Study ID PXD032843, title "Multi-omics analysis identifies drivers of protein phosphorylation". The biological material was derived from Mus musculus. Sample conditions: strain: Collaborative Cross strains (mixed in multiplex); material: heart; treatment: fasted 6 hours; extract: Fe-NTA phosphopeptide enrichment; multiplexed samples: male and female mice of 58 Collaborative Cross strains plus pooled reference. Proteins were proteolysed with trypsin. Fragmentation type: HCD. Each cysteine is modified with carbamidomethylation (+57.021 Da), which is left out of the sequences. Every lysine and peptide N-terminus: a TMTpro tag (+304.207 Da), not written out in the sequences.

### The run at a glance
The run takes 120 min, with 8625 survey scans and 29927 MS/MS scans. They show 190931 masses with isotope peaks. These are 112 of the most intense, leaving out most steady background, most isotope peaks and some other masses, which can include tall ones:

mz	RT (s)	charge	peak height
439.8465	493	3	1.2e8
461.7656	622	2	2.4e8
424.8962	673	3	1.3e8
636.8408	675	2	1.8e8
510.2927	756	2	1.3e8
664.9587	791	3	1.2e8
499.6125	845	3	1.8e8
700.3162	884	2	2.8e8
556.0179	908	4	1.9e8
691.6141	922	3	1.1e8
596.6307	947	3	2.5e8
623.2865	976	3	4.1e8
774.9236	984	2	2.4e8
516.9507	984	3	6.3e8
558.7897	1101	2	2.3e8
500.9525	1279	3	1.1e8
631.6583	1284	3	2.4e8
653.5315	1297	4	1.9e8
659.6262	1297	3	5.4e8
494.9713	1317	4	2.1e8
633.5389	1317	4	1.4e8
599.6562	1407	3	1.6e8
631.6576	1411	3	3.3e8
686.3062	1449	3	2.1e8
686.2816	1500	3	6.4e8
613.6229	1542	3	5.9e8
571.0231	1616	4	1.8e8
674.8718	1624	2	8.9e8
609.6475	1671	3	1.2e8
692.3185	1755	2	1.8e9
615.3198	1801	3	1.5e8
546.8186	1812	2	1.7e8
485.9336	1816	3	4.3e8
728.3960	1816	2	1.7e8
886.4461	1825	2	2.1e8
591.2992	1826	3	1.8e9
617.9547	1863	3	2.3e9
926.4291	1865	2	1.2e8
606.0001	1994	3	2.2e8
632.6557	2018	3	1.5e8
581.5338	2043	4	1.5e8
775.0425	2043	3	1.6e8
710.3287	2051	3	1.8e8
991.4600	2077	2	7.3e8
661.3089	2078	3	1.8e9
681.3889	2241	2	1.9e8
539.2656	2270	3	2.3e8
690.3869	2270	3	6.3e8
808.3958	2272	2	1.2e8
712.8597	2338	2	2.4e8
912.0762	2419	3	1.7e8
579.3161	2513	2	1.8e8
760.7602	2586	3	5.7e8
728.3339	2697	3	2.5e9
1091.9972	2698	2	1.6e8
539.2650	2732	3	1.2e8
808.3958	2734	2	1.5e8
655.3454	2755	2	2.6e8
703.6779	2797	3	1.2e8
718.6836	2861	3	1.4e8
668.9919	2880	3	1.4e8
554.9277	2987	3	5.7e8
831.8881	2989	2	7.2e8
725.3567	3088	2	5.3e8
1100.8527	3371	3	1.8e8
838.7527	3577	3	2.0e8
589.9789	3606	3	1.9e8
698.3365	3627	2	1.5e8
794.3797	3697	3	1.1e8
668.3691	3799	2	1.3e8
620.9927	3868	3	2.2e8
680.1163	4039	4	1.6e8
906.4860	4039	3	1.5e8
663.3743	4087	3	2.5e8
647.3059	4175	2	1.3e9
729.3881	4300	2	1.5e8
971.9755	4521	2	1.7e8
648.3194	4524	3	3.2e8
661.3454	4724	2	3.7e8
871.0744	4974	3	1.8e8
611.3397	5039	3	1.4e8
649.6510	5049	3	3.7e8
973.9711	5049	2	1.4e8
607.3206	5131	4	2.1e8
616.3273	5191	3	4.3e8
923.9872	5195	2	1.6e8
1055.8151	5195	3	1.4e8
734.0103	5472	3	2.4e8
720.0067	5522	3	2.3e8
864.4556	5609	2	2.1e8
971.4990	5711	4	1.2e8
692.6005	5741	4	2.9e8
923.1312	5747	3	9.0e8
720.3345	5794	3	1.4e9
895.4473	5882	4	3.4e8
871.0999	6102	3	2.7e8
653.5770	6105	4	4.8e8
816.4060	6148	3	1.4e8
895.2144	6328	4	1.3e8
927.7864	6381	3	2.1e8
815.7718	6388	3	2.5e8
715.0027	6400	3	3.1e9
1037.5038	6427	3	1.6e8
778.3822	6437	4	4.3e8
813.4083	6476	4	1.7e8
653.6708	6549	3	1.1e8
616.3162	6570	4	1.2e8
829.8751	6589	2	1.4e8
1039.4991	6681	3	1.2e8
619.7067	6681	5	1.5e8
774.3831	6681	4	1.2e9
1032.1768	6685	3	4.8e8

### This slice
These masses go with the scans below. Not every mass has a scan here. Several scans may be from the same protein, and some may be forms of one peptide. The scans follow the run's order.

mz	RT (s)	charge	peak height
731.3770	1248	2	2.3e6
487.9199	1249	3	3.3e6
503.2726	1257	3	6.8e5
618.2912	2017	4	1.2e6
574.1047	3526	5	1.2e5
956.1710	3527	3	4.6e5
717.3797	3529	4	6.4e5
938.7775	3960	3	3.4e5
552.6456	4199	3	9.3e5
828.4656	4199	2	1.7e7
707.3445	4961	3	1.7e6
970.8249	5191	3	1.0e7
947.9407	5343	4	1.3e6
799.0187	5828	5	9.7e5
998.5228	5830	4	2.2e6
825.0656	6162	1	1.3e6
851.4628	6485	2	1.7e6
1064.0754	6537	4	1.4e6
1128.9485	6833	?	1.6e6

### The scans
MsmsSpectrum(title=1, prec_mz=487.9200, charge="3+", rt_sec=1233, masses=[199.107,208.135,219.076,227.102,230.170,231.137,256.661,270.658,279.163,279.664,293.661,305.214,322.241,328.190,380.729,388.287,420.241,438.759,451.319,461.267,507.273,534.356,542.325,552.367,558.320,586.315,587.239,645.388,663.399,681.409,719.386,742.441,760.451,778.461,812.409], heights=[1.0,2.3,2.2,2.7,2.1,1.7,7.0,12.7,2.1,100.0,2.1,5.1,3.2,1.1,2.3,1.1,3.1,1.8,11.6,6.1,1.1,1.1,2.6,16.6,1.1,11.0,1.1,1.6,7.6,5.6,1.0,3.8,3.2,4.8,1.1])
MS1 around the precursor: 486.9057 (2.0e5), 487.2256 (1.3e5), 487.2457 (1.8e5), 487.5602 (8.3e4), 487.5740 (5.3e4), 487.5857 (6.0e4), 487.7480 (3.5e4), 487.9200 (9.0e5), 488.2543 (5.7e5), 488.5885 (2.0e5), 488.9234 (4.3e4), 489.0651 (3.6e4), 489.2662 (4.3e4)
Candidate sequences:
1. DS(+79.97)PPETK	0.99
Interpreted peaks: 305.214: tag ion; 380.729: y4-H2O²⁺; 420.241: b1; 451.319: y1; 534.356: y2-H2O; 552.367: y2; 586.315: b3-H3PO4; 587.239: b2; 663.399: y3-H2O; 681.409: y3; 760.451: y4-H2O; 778.461: y4; 812.409: b5-H3PO4

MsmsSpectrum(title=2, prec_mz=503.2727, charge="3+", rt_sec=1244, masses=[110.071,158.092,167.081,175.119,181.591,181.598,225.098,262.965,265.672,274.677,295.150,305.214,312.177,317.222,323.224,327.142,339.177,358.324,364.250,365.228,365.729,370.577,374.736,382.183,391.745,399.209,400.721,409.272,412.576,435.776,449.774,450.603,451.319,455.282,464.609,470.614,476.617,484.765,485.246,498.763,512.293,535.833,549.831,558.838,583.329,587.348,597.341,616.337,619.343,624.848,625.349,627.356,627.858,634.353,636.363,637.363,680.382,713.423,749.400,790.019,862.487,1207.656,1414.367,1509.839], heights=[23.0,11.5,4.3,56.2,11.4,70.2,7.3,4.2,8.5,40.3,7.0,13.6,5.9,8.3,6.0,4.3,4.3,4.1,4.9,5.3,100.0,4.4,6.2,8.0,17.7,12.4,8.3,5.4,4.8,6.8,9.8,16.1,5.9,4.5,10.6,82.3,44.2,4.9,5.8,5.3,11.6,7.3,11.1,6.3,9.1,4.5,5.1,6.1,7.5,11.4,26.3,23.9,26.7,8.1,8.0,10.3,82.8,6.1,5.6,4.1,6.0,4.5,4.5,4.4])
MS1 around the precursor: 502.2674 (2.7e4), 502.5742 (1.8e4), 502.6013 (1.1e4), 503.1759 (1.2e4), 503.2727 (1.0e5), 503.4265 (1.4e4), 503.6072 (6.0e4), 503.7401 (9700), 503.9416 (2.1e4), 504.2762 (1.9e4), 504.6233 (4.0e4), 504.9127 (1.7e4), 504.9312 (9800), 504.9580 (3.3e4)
Candidate sequences:
1. SRLS(+79.97)PALSHR	0.98
Interpreted peaks: 110.071: imm H; 158.092: y1-NH3; 175.119: y1; 225.098: int. SH; 265.672: b2-H2O²⁺; 274.677: b2²⁺; 295.150: y2-NH3; 305.214: tag ion; 312.177: y2; 364.250: a1; 365.729: b4-H3PO4²⁺; 382.183: y3-NH3; 399.209: y3; 449.774: b6-H3PO4²⁺; 470.614: precursor-H3PO4³⁺; 498.763: b6²⁺; 512.293: y4; 549.831: b8-H3PO4²⁺; 583.329: y5; 680.382: y6; 749.400: y7-H3PO4; 862.487: y8-H3PO4

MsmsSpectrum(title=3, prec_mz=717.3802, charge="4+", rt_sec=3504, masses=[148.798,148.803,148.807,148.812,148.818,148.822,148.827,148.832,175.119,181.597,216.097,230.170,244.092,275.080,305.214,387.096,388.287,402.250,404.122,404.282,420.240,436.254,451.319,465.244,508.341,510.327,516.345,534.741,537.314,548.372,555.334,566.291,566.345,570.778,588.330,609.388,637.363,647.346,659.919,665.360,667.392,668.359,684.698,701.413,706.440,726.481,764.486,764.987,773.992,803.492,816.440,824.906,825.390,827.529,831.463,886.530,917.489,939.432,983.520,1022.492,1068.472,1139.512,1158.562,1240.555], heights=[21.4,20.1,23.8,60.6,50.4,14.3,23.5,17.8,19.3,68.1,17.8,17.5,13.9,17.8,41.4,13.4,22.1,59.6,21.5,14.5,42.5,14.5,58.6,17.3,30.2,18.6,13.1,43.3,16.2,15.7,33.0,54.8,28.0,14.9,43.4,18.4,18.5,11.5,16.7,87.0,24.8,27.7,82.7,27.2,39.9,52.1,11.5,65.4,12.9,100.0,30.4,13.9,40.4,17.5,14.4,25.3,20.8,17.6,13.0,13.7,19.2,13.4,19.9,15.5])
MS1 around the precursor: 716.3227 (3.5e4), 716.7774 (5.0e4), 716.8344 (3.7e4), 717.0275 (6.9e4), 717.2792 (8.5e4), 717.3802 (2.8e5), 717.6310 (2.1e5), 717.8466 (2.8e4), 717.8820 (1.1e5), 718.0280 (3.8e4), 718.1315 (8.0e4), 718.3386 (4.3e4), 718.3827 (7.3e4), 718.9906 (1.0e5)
Candidate sequences:
1. CTVCNEATPIKT(+79.97)PPTGK	0.99
Interpreted peaks: 305.214: tag ion; 402.250: y5²⁺; 404.122: int. CNE; 451.319: y1; 465.244: b1; 508.341: y2; 566.291: b2; 609.388: y3; 637.363: a3; 647.346: b3-H2O; 659.919: y7-H3PO4²⁺; 665.360: b3; 706.440: y4; 764.987: y9-H3PO4²⁺; 803.492: y5; 825.390: b4; 886.530: y6-H3PO4; 939.432: b5; 983.520: b12-H3PO4²⁺; 1068.472: b6; 1139.512: b7; 1240.555: b8

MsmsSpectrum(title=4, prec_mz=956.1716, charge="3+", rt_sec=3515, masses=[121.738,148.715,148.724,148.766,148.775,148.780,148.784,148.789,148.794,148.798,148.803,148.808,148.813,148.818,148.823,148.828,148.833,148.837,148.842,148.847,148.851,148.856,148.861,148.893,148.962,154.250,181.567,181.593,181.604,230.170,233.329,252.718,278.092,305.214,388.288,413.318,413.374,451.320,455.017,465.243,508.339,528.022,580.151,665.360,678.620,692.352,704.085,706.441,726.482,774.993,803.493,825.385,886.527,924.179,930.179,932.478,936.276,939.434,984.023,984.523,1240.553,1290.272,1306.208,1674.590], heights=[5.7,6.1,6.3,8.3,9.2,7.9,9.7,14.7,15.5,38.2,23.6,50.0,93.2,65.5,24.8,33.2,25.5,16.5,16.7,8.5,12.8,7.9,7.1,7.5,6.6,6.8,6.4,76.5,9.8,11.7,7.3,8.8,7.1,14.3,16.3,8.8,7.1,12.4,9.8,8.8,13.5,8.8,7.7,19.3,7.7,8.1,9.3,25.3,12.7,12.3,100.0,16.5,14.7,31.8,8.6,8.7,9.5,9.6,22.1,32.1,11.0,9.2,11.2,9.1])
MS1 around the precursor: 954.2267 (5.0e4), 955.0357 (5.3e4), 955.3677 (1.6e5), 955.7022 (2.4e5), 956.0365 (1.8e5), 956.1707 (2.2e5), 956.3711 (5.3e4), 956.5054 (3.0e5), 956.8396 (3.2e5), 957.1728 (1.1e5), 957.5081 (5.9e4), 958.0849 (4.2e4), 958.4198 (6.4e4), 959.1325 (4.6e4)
The same neutral mass as scan 3, in a different charge state and at about the same time. Recurring here: scan 3's b3, b4, b5, b8, y1, y2, y4 and y5.
Candidate sequences:
1. CTVCNEATPIKT(+79.97)PPTGK	0.95
Interpreted peaks: 305.214: tag ion; 451.320: y1; 465.243: b1; 508.339: y2; 665.360: b3; 706.441: y4; 803.493: y5; 825.385: b4; 886.527: y6-H3PO4; 939.434: b5; 1240.553: b8

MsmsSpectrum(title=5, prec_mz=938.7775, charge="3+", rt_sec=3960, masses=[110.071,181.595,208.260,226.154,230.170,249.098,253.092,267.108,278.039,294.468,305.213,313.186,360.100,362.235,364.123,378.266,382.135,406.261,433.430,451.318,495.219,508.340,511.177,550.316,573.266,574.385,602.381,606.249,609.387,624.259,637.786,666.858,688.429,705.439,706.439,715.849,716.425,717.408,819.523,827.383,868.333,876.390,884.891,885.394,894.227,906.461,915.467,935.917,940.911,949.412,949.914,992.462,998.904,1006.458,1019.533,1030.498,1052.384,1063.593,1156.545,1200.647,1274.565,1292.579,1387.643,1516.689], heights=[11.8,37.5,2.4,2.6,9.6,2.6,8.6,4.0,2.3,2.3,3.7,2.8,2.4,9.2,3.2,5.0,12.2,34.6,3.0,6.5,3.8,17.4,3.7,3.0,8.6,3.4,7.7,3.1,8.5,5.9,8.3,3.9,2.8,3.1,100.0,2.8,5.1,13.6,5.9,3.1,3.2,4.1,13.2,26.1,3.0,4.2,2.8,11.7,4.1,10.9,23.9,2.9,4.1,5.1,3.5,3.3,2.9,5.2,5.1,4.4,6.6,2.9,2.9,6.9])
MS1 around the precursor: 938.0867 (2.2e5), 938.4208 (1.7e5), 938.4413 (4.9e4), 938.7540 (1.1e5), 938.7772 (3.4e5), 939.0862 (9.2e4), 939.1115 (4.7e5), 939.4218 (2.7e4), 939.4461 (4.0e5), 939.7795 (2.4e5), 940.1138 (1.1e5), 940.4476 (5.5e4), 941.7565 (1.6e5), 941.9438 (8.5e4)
Candidate sequences:
1. TPVDES(+79.97)DDEIEHDEIPTGK	0.99
Interpreted peaks: 110.071: imm H; 249.098: int. EH-H2O; 253.092: int. HD; 267.108: int. EH; 305.213: tag ion; 360.100: int. DDE; 364.123: int. EHD-H2O; 378.266: a1; 382.135: int. EHD; 406.261: b1; 451.318: y1; 495.219: int. IEHD; 508.340: y2; 511.177: int. EHDE; 574.385: a3; 602.381: b3; 609.387: y3; 688.429: y4-H2O; 706.439: y4; 717.408: b4; 819.523: y5; 827.383: b12-H3PO4²⁺; 884.891: b13-H3PO4²⁺; 885.394: b13-H3PO4²⁺ M+1; 915.467: b6-H3PO4; 949.412: b14-H3PO4²⁺; 949.914: b14-H3PO4²⁺ M+1; 1030.498: b7-H3PO4; 1063.593: y7; 1200.647: y8; 1274.565: b9-H3PO4; 1387.643: b10-H3PO4; 1516.689: b11-H3PO4

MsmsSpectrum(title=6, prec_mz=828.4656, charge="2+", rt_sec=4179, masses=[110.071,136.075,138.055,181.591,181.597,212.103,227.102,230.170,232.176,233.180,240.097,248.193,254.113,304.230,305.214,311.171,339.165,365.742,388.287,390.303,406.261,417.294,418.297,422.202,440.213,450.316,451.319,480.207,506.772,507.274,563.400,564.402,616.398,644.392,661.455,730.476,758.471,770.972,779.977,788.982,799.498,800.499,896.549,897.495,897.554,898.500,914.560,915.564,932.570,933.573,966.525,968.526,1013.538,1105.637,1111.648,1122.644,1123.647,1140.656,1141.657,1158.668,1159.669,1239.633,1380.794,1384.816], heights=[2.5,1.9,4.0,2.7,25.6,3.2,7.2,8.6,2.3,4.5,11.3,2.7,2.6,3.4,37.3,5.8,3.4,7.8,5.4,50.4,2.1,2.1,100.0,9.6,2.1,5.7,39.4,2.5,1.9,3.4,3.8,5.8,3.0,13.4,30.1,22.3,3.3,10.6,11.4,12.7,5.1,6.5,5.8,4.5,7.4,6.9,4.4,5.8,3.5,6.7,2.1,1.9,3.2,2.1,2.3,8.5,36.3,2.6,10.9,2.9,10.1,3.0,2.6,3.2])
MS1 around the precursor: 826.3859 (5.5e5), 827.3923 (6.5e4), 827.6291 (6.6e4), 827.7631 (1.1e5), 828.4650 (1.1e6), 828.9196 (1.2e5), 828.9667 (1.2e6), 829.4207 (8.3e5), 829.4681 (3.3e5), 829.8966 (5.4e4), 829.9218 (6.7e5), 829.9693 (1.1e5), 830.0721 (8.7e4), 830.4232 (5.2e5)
Candidate sequences:
1. IPEPSS(+79.97)PIK	0.98
Interpreted peaks: 227.102: int. PE; 305.214: tag ion; 365.742: y4-H3PO4²⁺; 390.303: a1; 418.297: b1; 451.319: y1; 506.772: y6²⁺; 564.402: y2; 616.398: a3; 644.392: b3; 661.455: y3; 730.476: y4-H3PO4; 897.495: b6-H3PO4; 914.560: y6-H3PO4; 1140.656: y8-H3PO4

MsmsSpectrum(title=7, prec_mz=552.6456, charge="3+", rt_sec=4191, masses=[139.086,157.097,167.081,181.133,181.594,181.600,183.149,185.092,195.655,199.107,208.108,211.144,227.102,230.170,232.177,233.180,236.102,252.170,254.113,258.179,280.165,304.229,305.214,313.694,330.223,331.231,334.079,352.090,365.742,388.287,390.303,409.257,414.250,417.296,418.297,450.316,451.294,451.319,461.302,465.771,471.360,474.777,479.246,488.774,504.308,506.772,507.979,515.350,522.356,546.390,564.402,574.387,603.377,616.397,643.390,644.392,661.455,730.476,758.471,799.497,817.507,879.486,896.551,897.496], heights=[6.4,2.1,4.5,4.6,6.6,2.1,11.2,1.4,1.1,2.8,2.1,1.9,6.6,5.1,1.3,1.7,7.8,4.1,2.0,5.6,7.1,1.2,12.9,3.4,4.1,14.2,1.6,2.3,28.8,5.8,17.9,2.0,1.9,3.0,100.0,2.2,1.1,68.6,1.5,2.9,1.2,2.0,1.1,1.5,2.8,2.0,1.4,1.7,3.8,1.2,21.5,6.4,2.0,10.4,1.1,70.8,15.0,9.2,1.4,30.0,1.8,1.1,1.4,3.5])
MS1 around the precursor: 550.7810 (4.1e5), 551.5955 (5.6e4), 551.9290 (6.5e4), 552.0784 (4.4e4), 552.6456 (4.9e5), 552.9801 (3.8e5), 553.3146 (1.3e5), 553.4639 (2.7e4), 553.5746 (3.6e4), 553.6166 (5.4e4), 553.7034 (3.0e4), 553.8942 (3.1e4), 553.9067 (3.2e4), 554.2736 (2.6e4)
The same neutral mass as scan 6, at another charge and at about the same time. The peaks in common include scan 6's b1, b3, y1, y2, y3 and y6²⁺.
Candidate sequences:
1. IPEPSS(+79.97)PIK	0.98
Interpreted peaks: 157.097: int. PS-CO; 167.081: int. PS-H2O; 183.149: int. PI-CO; 185.092: int. PS; 199.107: int. PE-CO; 211.144: int. PI; 227.102: int. PE; 305.214: tag ion; 331.231: y3²⁺; 334.079: int. PSS(+79.97)-H2O; 352.090: int. PSS(+79.97); 365.742: y4-H3PO4²⁺; 390.303: a1; 409.257: y5-H3PO4²⁺; 418.297: b1; 451.319: y1; 506.772: y6²⁺; 515.350: b2; 546.390: y2-H2O; 564.402: y2; 616.397: a3; 644.392: b3; 661.455: y3; 730.476: y4-H3PO4; 817.507: y5-H3PO4; 897.496: b6-H3PO4

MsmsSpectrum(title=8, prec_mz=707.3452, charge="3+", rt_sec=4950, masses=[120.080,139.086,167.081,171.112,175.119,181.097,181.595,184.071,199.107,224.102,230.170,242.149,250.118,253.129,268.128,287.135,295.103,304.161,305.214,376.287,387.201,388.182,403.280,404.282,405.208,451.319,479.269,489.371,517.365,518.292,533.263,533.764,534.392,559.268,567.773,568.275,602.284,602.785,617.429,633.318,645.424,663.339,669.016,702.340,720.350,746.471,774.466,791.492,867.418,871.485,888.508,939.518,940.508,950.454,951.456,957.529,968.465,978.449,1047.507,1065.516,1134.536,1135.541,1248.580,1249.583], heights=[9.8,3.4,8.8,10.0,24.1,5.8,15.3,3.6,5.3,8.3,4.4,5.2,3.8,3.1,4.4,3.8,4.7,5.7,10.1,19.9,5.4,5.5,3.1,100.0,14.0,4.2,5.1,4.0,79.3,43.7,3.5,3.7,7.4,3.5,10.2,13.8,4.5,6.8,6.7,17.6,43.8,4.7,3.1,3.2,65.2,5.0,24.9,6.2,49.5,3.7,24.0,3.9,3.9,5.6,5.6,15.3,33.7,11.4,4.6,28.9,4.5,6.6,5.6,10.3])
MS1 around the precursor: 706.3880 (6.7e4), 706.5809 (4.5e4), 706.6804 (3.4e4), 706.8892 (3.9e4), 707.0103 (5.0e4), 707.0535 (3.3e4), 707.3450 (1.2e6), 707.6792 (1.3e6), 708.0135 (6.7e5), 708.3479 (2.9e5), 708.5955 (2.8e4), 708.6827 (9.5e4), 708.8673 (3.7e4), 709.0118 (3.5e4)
Candidate sequences:
1. VLQENS(+79.97)PTFSDLTER	0.99
Interpreted peaks: 120.080: imm F; 171.112: int. PT-CO; 175.119: y1; 181.097: int. PT-H2O; 199.107: int. PT; 242.149: int. LQ; 287.135: y2-NH3; 304.161: y2; 305.214: tag ion; 376.287: a1; 387.201: y3-H2O; 388.182: y3-NH3; 404.282: b1; 405.208: y3; 489.371: a2; 517.365: b2; 518.292: y4; 533.263: y9²⁺; 533.764: y9²⁺ M+1; 567.773: y10-H3PO4²⁺; 568.275: y10-H3PO4²⁺ M+1; 617.429: a3; 633.318: y5; 645.424: b3; 702.340: y6-H2O; 720.350: y6; 746.471: a4; 774.466: b4; 867.418: y7; 871.485: b5-NH3; 888.508: b5; 950.454: y8-H2O; 951.456: y8-H2O M+1; 957.529: b6-H3PO4; 968.465: y8; 1047.507: y9-H2O; 1065.516: y9; 1135.541: b7-NH3; 1248.580: y11-H3PO4

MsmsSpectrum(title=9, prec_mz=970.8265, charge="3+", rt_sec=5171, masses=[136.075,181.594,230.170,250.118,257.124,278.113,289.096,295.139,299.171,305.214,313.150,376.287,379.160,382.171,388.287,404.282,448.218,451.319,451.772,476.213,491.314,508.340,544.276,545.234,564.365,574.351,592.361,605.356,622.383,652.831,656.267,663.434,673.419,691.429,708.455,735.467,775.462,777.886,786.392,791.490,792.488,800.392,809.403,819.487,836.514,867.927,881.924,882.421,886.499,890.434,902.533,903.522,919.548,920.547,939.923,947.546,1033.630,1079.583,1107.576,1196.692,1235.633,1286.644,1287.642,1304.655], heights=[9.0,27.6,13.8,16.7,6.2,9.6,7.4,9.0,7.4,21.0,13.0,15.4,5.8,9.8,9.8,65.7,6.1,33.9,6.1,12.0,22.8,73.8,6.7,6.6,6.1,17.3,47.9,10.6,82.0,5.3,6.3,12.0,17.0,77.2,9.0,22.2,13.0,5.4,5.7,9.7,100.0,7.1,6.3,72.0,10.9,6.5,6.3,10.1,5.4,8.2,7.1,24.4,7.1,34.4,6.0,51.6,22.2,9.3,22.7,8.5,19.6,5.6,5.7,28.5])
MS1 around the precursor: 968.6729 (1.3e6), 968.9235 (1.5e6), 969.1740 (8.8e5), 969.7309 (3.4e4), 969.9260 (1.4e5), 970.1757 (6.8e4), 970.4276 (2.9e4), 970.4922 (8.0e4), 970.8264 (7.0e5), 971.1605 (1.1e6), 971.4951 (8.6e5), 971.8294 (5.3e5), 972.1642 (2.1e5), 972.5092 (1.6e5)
Candidate sequences:
1. VSTVQQCQS(+79.97)PTNYLQGLNGK	0.98
Interpreted peaks: 136.075: imm Y; 250.118: int. NY-CO; 257.124: int. QQ; 278.113: int. NY; 289.096: int. QC; 295.139: int. PTN-H2O; 299.171: int. LQG; 305.214: tag ion; 313.150: int. PTN; 376.287: a1; 379.160: int. TNY; 404.282: b1; 451.319: y1; 476.213: int. PTNY; 491.314: b2; 508.340: y2; 564.365: a3; 574.351: b3-H2O; 592.361: b3; 605.356: y3-NH3; 622.383: y3; 663.434: a4; 673.419: b4-H2O; 691.429: b4; 735.467: y4; 775.462: y5-NH3; 791.490: a5; 792.488: y5; 819.487: b5; 903.522: y6-NH3; 919.548: a6; 920.547: y6; 947.546: b6; 1033.630: y7; 1079.583: a7; 1107.576: b7; 1196.692: y8; 1235.633: b8; 1304.655: b9-H3PO4

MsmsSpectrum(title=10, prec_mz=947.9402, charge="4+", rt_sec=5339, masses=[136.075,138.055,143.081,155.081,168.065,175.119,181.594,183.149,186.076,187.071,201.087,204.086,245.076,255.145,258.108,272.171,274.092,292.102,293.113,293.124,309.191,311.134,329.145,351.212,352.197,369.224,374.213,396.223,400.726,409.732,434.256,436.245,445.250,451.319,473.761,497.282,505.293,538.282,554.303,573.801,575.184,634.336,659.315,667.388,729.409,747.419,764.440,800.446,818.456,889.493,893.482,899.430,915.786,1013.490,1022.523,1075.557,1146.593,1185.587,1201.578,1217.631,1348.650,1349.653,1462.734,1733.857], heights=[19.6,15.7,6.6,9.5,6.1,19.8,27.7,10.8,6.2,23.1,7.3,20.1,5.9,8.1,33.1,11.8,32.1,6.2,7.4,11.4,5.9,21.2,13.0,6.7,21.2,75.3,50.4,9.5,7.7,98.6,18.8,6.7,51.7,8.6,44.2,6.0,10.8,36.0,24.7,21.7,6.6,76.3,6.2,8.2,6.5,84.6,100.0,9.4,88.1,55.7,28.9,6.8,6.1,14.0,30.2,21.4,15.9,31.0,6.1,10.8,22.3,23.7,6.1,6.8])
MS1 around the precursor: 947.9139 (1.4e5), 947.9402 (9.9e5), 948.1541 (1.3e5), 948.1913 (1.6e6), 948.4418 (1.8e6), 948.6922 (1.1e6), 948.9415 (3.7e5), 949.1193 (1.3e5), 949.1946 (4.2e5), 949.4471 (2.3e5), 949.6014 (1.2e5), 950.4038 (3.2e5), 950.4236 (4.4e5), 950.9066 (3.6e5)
Candidate sequences:
1. EAELAAGEAAAGDSTPGSS(+79.97)PSSLYYEEPLGQPPR	0.35
2. EAELAAGEAAAGDST(+79.97)PGSSPSSLYYEEPLGQPPR	0.25
3. EAELAAGEAAAGDS(+79.97)TPGSSPSSLYYEEPLGQPPR	0.10
4. EAELAAGEAAAGDSTPGS(+79.97)SPSSLYYEEPLGQPPR	0.10
5. none of these	0.20
Positional isomers that this scan does not fully resolve.
Interpreted peaks for the leading candidate: 136.075: imm Y; 143.081: int. AA; 155.081: int. PG; 175.119: y1; 187.071: int. GE; 201.087: int. AE; 255.145: y2-NH3; 258.108: int. AGE; 272.171: y2; 293.113: int. YE; 329.145: int. AAGE; 351.212: y3-H2O; 352.197: y3-NH3; 369.224: y3; 374.213: y7-NH3²⁺; 396.223: int. PLGQ; 434.256: b1; 497.282: y4; 505.293: b2; 554.303: y5; 634.336: b3; 667.388: y6; 729.409: b4-H2O; 747.419: b4; 764.440: y7; 800.446: b5-H2O; 818.456: b5; 889.493: b6; 893.482: y8; 1022.523: y9; 1075.557: b8; 1146.593: b9; 1185.587: y10; 1217.631: b10; 1348.650: y11; 1349.653: y11 M+1

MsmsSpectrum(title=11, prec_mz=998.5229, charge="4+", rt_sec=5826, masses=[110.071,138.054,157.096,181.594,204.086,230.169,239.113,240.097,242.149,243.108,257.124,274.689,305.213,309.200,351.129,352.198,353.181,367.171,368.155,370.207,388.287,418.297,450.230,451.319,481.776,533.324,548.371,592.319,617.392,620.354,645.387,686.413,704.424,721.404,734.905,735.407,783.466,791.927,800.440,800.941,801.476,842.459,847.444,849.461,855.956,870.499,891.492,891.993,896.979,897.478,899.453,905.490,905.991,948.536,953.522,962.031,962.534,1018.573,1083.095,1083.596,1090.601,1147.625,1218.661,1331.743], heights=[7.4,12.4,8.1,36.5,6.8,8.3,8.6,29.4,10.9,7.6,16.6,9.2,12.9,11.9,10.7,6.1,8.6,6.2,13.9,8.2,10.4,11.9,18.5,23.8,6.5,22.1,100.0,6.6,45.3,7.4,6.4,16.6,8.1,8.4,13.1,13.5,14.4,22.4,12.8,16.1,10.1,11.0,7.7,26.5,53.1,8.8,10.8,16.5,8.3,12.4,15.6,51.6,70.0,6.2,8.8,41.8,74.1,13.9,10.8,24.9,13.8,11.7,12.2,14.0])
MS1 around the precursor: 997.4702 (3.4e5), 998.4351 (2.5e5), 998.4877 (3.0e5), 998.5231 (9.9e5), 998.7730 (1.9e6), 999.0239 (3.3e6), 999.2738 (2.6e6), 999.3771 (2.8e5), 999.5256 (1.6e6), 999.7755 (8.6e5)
Candidate sequences:
1. LDSTQLQQLHNQVLLEQQQLQNTSPSS(+79.97)PK	0.99
Interpreted peaks: 110.071: imm H; 242.149: int. QL; 243.108: int. NQ; 257.124: int. QQ; 274.689: y2²⁺; 305.213: tag ion; 309.200: y3-H3PO4²⁺; 370.207: int. QLQ; 418.297: b1; 450.230: y5²⁺; 451.319: y1; 533.324: b2; 548.371: y2; 617.392: y3-H3PO4; 620.354: b3; 704.424: y4-H3PO4; 721.404: b4; 734.905: b10²⁺; 735.407: b10²⁺ M+1; 791.927: b11²⁺; 801.476: y5-H3PO4; 847.444: b12-NH3²⁺; 849.461: b5; 855.956: b12²⁺; 896.979: b13-NH3²⁺; 897.478: b13-NH3²⁺ M+1; 899.453: y5; 905.490: b13²⁺; 905.991: b13²⁺ M+1; 953.522: b14-NH3²⁺; 962.031: b14²⁺; 962.534: b14²⁺ M+1; 1018.573: b15²⁺; 1083.095: b16²⁺; 1083.596: b16²⁺ M+1; 1090.601: b7; 1218.661: b8; 1331.743: b9

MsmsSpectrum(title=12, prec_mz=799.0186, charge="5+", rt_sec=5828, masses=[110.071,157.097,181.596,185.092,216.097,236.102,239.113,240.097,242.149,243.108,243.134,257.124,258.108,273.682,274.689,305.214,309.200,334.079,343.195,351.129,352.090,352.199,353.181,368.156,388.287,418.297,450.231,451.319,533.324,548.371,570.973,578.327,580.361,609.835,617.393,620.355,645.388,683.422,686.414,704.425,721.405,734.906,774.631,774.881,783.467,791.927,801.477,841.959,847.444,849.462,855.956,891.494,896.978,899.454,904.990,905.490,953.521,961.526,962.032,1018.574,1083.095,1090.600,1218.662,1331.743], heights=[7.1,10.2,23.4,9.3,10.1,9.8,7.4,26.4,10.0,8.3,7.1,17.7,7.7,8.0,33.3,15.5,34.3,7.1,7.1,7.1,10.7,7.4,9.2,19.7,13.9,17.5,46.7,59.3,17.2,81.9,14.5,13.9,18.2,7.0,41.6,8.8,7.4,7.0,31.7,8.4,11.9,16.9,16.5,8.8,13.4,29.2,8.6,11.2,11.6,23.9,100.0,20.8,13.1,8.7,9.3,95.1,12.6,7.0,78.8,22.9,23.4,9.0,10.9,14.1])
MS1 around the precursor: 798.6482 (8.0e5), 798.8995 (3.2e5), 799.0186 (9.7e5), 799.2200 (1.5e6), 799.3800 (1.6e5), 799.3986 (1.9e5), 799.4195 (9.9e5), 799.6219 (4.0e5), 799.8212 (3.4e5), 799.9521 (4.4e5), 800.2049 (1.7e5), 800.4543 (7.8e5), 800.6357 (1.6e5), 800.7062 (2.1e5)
The same neutral mass as scan 11, in a different charge state and at about the same time. Recurring here: scan 11's b14²⁺, b15²⁺, b16²⁺, y1, y2, y2²⁺, y5 and y5²⁺.
Candidate sequences:
1. LDSTQLQQLHNQVLLEQQQLQNTSPSS(+79.97)PK	0.99
Interpreted peaks: 110.071: imm H; 157.097: int. SP-CO; 185.092: int. SP; 216.097: int. NT; 240.097: int. EQ-H2O; 242.149: int. QL; 243.108: int. NQ; 243.134: int. LE; 257.124: int. QQ; 258.108: int. EQ; 274.689: y2²⁺; 305.214: tag ion; 309.200: y3-H3PO4²⁺; 334.079: int. PSS(+79.97)-H2O; 343.195: int. TQL; 352.090: int. PSS(+79.97); 418.297: b1; 450.231: y5²⁺; 451.319: y1; 533.324: b2; 548.371: y2; 617.393: y3-H3PO4; 620.355: b3; 704.425: y4-H3PO4; 721.405: b4; 734.906: b10²⁺; 791.927: b11²⁺; 801.477: y5-H3PO4; 847.444: b12-NH3²⁺; 849.462: b5; 855.956: b12²⁺; 896.978: b13-NH3²⁺; 899.454: y5; 905.490: b13²⁺; 953.521: b14-NH3²⁺; 962.032: b14²⁺; 1018.574: b15²⁺; 1083.095: b16²⁺; 1090.600: b7; 1218.662: b8; 1331.743: b9

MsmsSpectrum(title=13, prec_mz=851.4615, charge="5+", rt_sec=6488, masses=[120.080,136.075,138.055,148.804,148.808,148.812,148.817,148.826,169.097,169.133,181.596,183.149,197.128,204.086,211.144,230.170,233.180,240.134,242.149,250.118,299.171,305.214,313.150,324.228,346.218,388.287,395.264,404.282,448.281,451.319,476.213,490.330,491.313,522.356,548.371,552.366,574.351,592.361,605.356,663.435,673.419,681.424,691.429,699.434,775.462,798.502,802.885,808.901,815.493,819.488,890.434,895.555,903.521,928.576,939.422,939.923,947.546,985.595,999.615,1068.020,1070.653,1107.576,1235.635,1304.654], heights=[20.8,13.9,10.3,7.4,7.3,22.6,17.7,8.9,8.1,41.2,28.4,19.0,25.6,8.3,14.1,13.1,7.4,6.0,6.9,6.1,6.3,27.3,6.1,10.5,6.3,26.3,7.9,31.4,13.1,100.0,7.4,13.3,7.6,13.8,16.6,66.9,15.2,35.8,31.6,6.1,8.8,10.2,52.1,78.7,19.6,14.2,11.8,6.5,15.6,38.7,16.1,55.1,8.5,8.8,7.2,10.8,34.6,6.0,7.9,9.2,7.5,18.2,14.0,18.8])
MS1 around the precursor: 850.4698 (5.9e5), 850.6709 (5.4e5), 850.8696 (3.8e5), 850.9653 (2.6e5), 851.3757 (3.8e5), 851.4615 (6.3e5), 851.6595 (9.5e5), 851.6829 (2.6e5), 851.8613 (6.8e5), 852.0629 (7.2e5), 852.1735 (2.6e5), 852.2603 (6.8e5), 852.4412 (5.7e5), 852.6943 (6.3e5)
Compared with scan 9, this peptide measures about 1342.81 Da heavier. The peaks in common include scan 9's b2, b3, b4, b5, b6, b7, b8 and y1.
Candidate sequences:
1. VSTVQQCQS(+79.97)PTNYLQGLN(+0.98)GKPIIAAPVFTK	0.85
2. none of these	0.15
Interpreted peaks: 120.080: imm F; 136.075: imm Y; 169.097: int. AP; 169.133: int. PV-CO; 183.149: int. PI-CO; 197.128: int. PV; 211.144: int. PI; 240.134: int. AAP; 242.149: int. LQ; 299.171: int. LQG; 305.214: tag ion; 313.150: int. PTN; 324.228: int. PII; 395.264: int. PIIA; 404.282: b1; 448.281: y5²⁺; 451.319: y1; 476.213: int. PTNY; 490.330: int. GK; 491.313: b2; 552.366: y2; 574.351: b3-H2O; 592.361: b3; 605.356: int. N(+0.98)GK; 663.435: a4; 673.419: b4-H2O; 681.424: y3-H2O; 691.429: b4; 699.434: y3; 798.502: y4; 819.488: b5; 895.555: y5; 947.546: b6; 1107.576: b7; 1235.635: b8; 1304.654: b9-H3PO4

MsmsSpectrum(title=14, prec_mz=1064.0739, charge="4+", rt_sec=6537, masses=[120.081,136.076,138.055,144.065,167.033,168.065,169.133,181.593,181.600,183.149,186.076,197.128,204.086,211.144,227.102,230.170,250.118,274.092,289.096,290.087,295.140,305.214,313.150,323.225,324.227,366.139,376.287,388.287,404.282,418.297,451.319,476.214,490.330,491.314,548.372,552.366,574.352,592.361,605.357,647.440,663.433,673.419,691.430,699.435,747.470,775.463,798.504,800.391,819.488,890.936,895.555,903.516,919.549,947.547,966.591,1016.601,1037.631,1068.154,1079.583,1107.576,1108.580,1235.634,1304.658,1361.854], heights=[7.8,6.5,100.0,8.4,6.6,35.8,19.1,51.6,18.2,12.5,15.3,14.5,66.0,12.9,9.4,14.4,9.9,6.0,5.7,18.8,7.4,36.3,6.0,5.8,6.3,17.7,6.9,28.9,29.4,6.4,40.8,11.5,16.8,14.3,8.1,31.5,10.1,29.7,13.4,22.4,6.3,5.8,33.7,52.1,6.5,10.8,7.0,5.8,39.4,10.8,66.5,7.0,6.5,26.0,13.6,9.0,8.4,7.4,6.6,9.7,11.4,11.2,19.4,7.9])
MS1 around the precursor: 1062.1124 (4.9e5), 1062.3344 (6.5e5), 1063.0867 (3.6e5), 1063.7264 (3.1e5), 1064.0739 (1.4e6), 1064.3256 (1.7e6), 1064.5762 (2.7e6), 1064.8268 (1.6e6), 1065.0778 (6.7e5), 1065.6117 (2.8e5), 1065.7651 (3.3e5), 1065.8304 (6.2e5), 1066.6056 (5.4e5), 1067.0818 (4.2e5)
Same neutral mass as scan 13, in a different charge state. The peaks in common include scan 13's b6, b7, b8, y1, y2, y3, y4 and y5.
Candidate sequences:
1. VSTVQQCQS(+79.97)PTNYLQGLN(+0.98)GKPIIAAPVFTK	0.85
2. none of these	0.15
Interpreted peaks: 120.081: imm F; 136.076: imm Y; 169.133: int. PV-CO; 183.149: int. PI-CO; 197.128: int. PV; 211.144: int. PI; 289.096: int. QC; 295.140: int. PTN-H2O; 305.214: tag ion; 313.150: int. PTN; 324.227: int. PII; 376.287: a1; 404.282: b1; 451.319: y1; 476.214: int. PTNY; 490.330: int. GK; 491.314: b2; 552.366: y2; 574.352: b3-H2O; 592.361: b3; 605.357: int. N(+0.98)GK; 663.433: a4; 673.419: b4-H2O; 691.430: b4; 699.435: y3; 798.504: y4; 819.488: b5; 895.555: y5; 919.549: a6; 947.547: b6; 966.591: y6; 1037.631: y7; 1068.154: y15²⁺; 1079.583: a7; 1107.576: b7; 1108.580: b7 M+1; 1235.634: b8; 1304.658: b9-H3PO4

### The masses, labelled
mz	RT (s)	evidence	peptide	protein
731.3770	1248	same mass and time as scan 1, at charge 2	DS(+79.97)PPETK	Mypn
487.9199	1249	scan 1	DS(+79.97)PPETK	Mypn
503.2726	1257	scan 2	SRLS(+79.97)PALSHR	Mypn
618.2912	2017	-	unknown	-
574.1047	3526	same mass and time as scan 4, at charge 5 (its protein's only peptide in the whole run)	CTVCNEATPIKT(+79.97)PPTGK	Pip4p2 (rests on one peptide)
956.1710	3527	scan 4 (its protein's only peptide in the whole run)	CTVCNEATPIKT(+79.97)PPTGK	Pip4p2 (rests on one peptide)
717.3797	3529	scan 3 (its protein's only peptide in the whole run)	CTVCNEATPIKT(+79.97)PPTGK	Pip4p2 (rests on one peptide)
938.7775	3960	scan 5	TPVDES(+79.97)DDEIEHDEIPTGK	Mypn
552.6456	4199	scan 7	IPEPSS(+79.97)PIK	Mypn
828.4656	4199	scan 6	IPEPSS(+79.97)PIK	Mypn
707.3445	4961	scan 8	VLQENS(+79.97)PTFSDLTER	Mypn
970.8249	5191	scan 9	VSTVQQCQS(+79.97)PTNYLQGLNGK	Mypn
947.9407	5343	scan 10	EAELAAGEAAAGDSTPGSS(+79.97)PSSLYYEEPLGQPPR (site uncertain)	Mypn
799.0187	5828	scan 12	LDSTQLQQLHNQVLLEQQQLQNTSPSS(+79.97)PK	Mypn
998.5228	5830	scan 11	LDSTQLQQLHNQVLLEQQQLQNTSPSS(+79.97)PK	Mypn
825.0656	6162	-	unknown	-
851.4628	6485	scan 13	VSTVQQCQS(+79.97)PTNYLQGLN(+0.98)GKPIIAAPVFTK	Mypn
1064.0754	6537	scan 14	VSTVQQCQS(+79.97)PTNYLQGLN(+0.98)GKPIIAAPVFTK	Mypn
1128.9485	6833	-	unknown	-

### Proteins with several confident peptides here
- Scans 1, 2, 5, 6, 7, 8, 9, 10, 11, 12, 13 and 14: 9 peptides of Myopalladin (Mypn, Q5DTJ9). These scans cover residues 128-134, 189-203, 235-268, 407-436, 636-644, 655-683, 919-937 and 1039-1048 of its 1315 residues.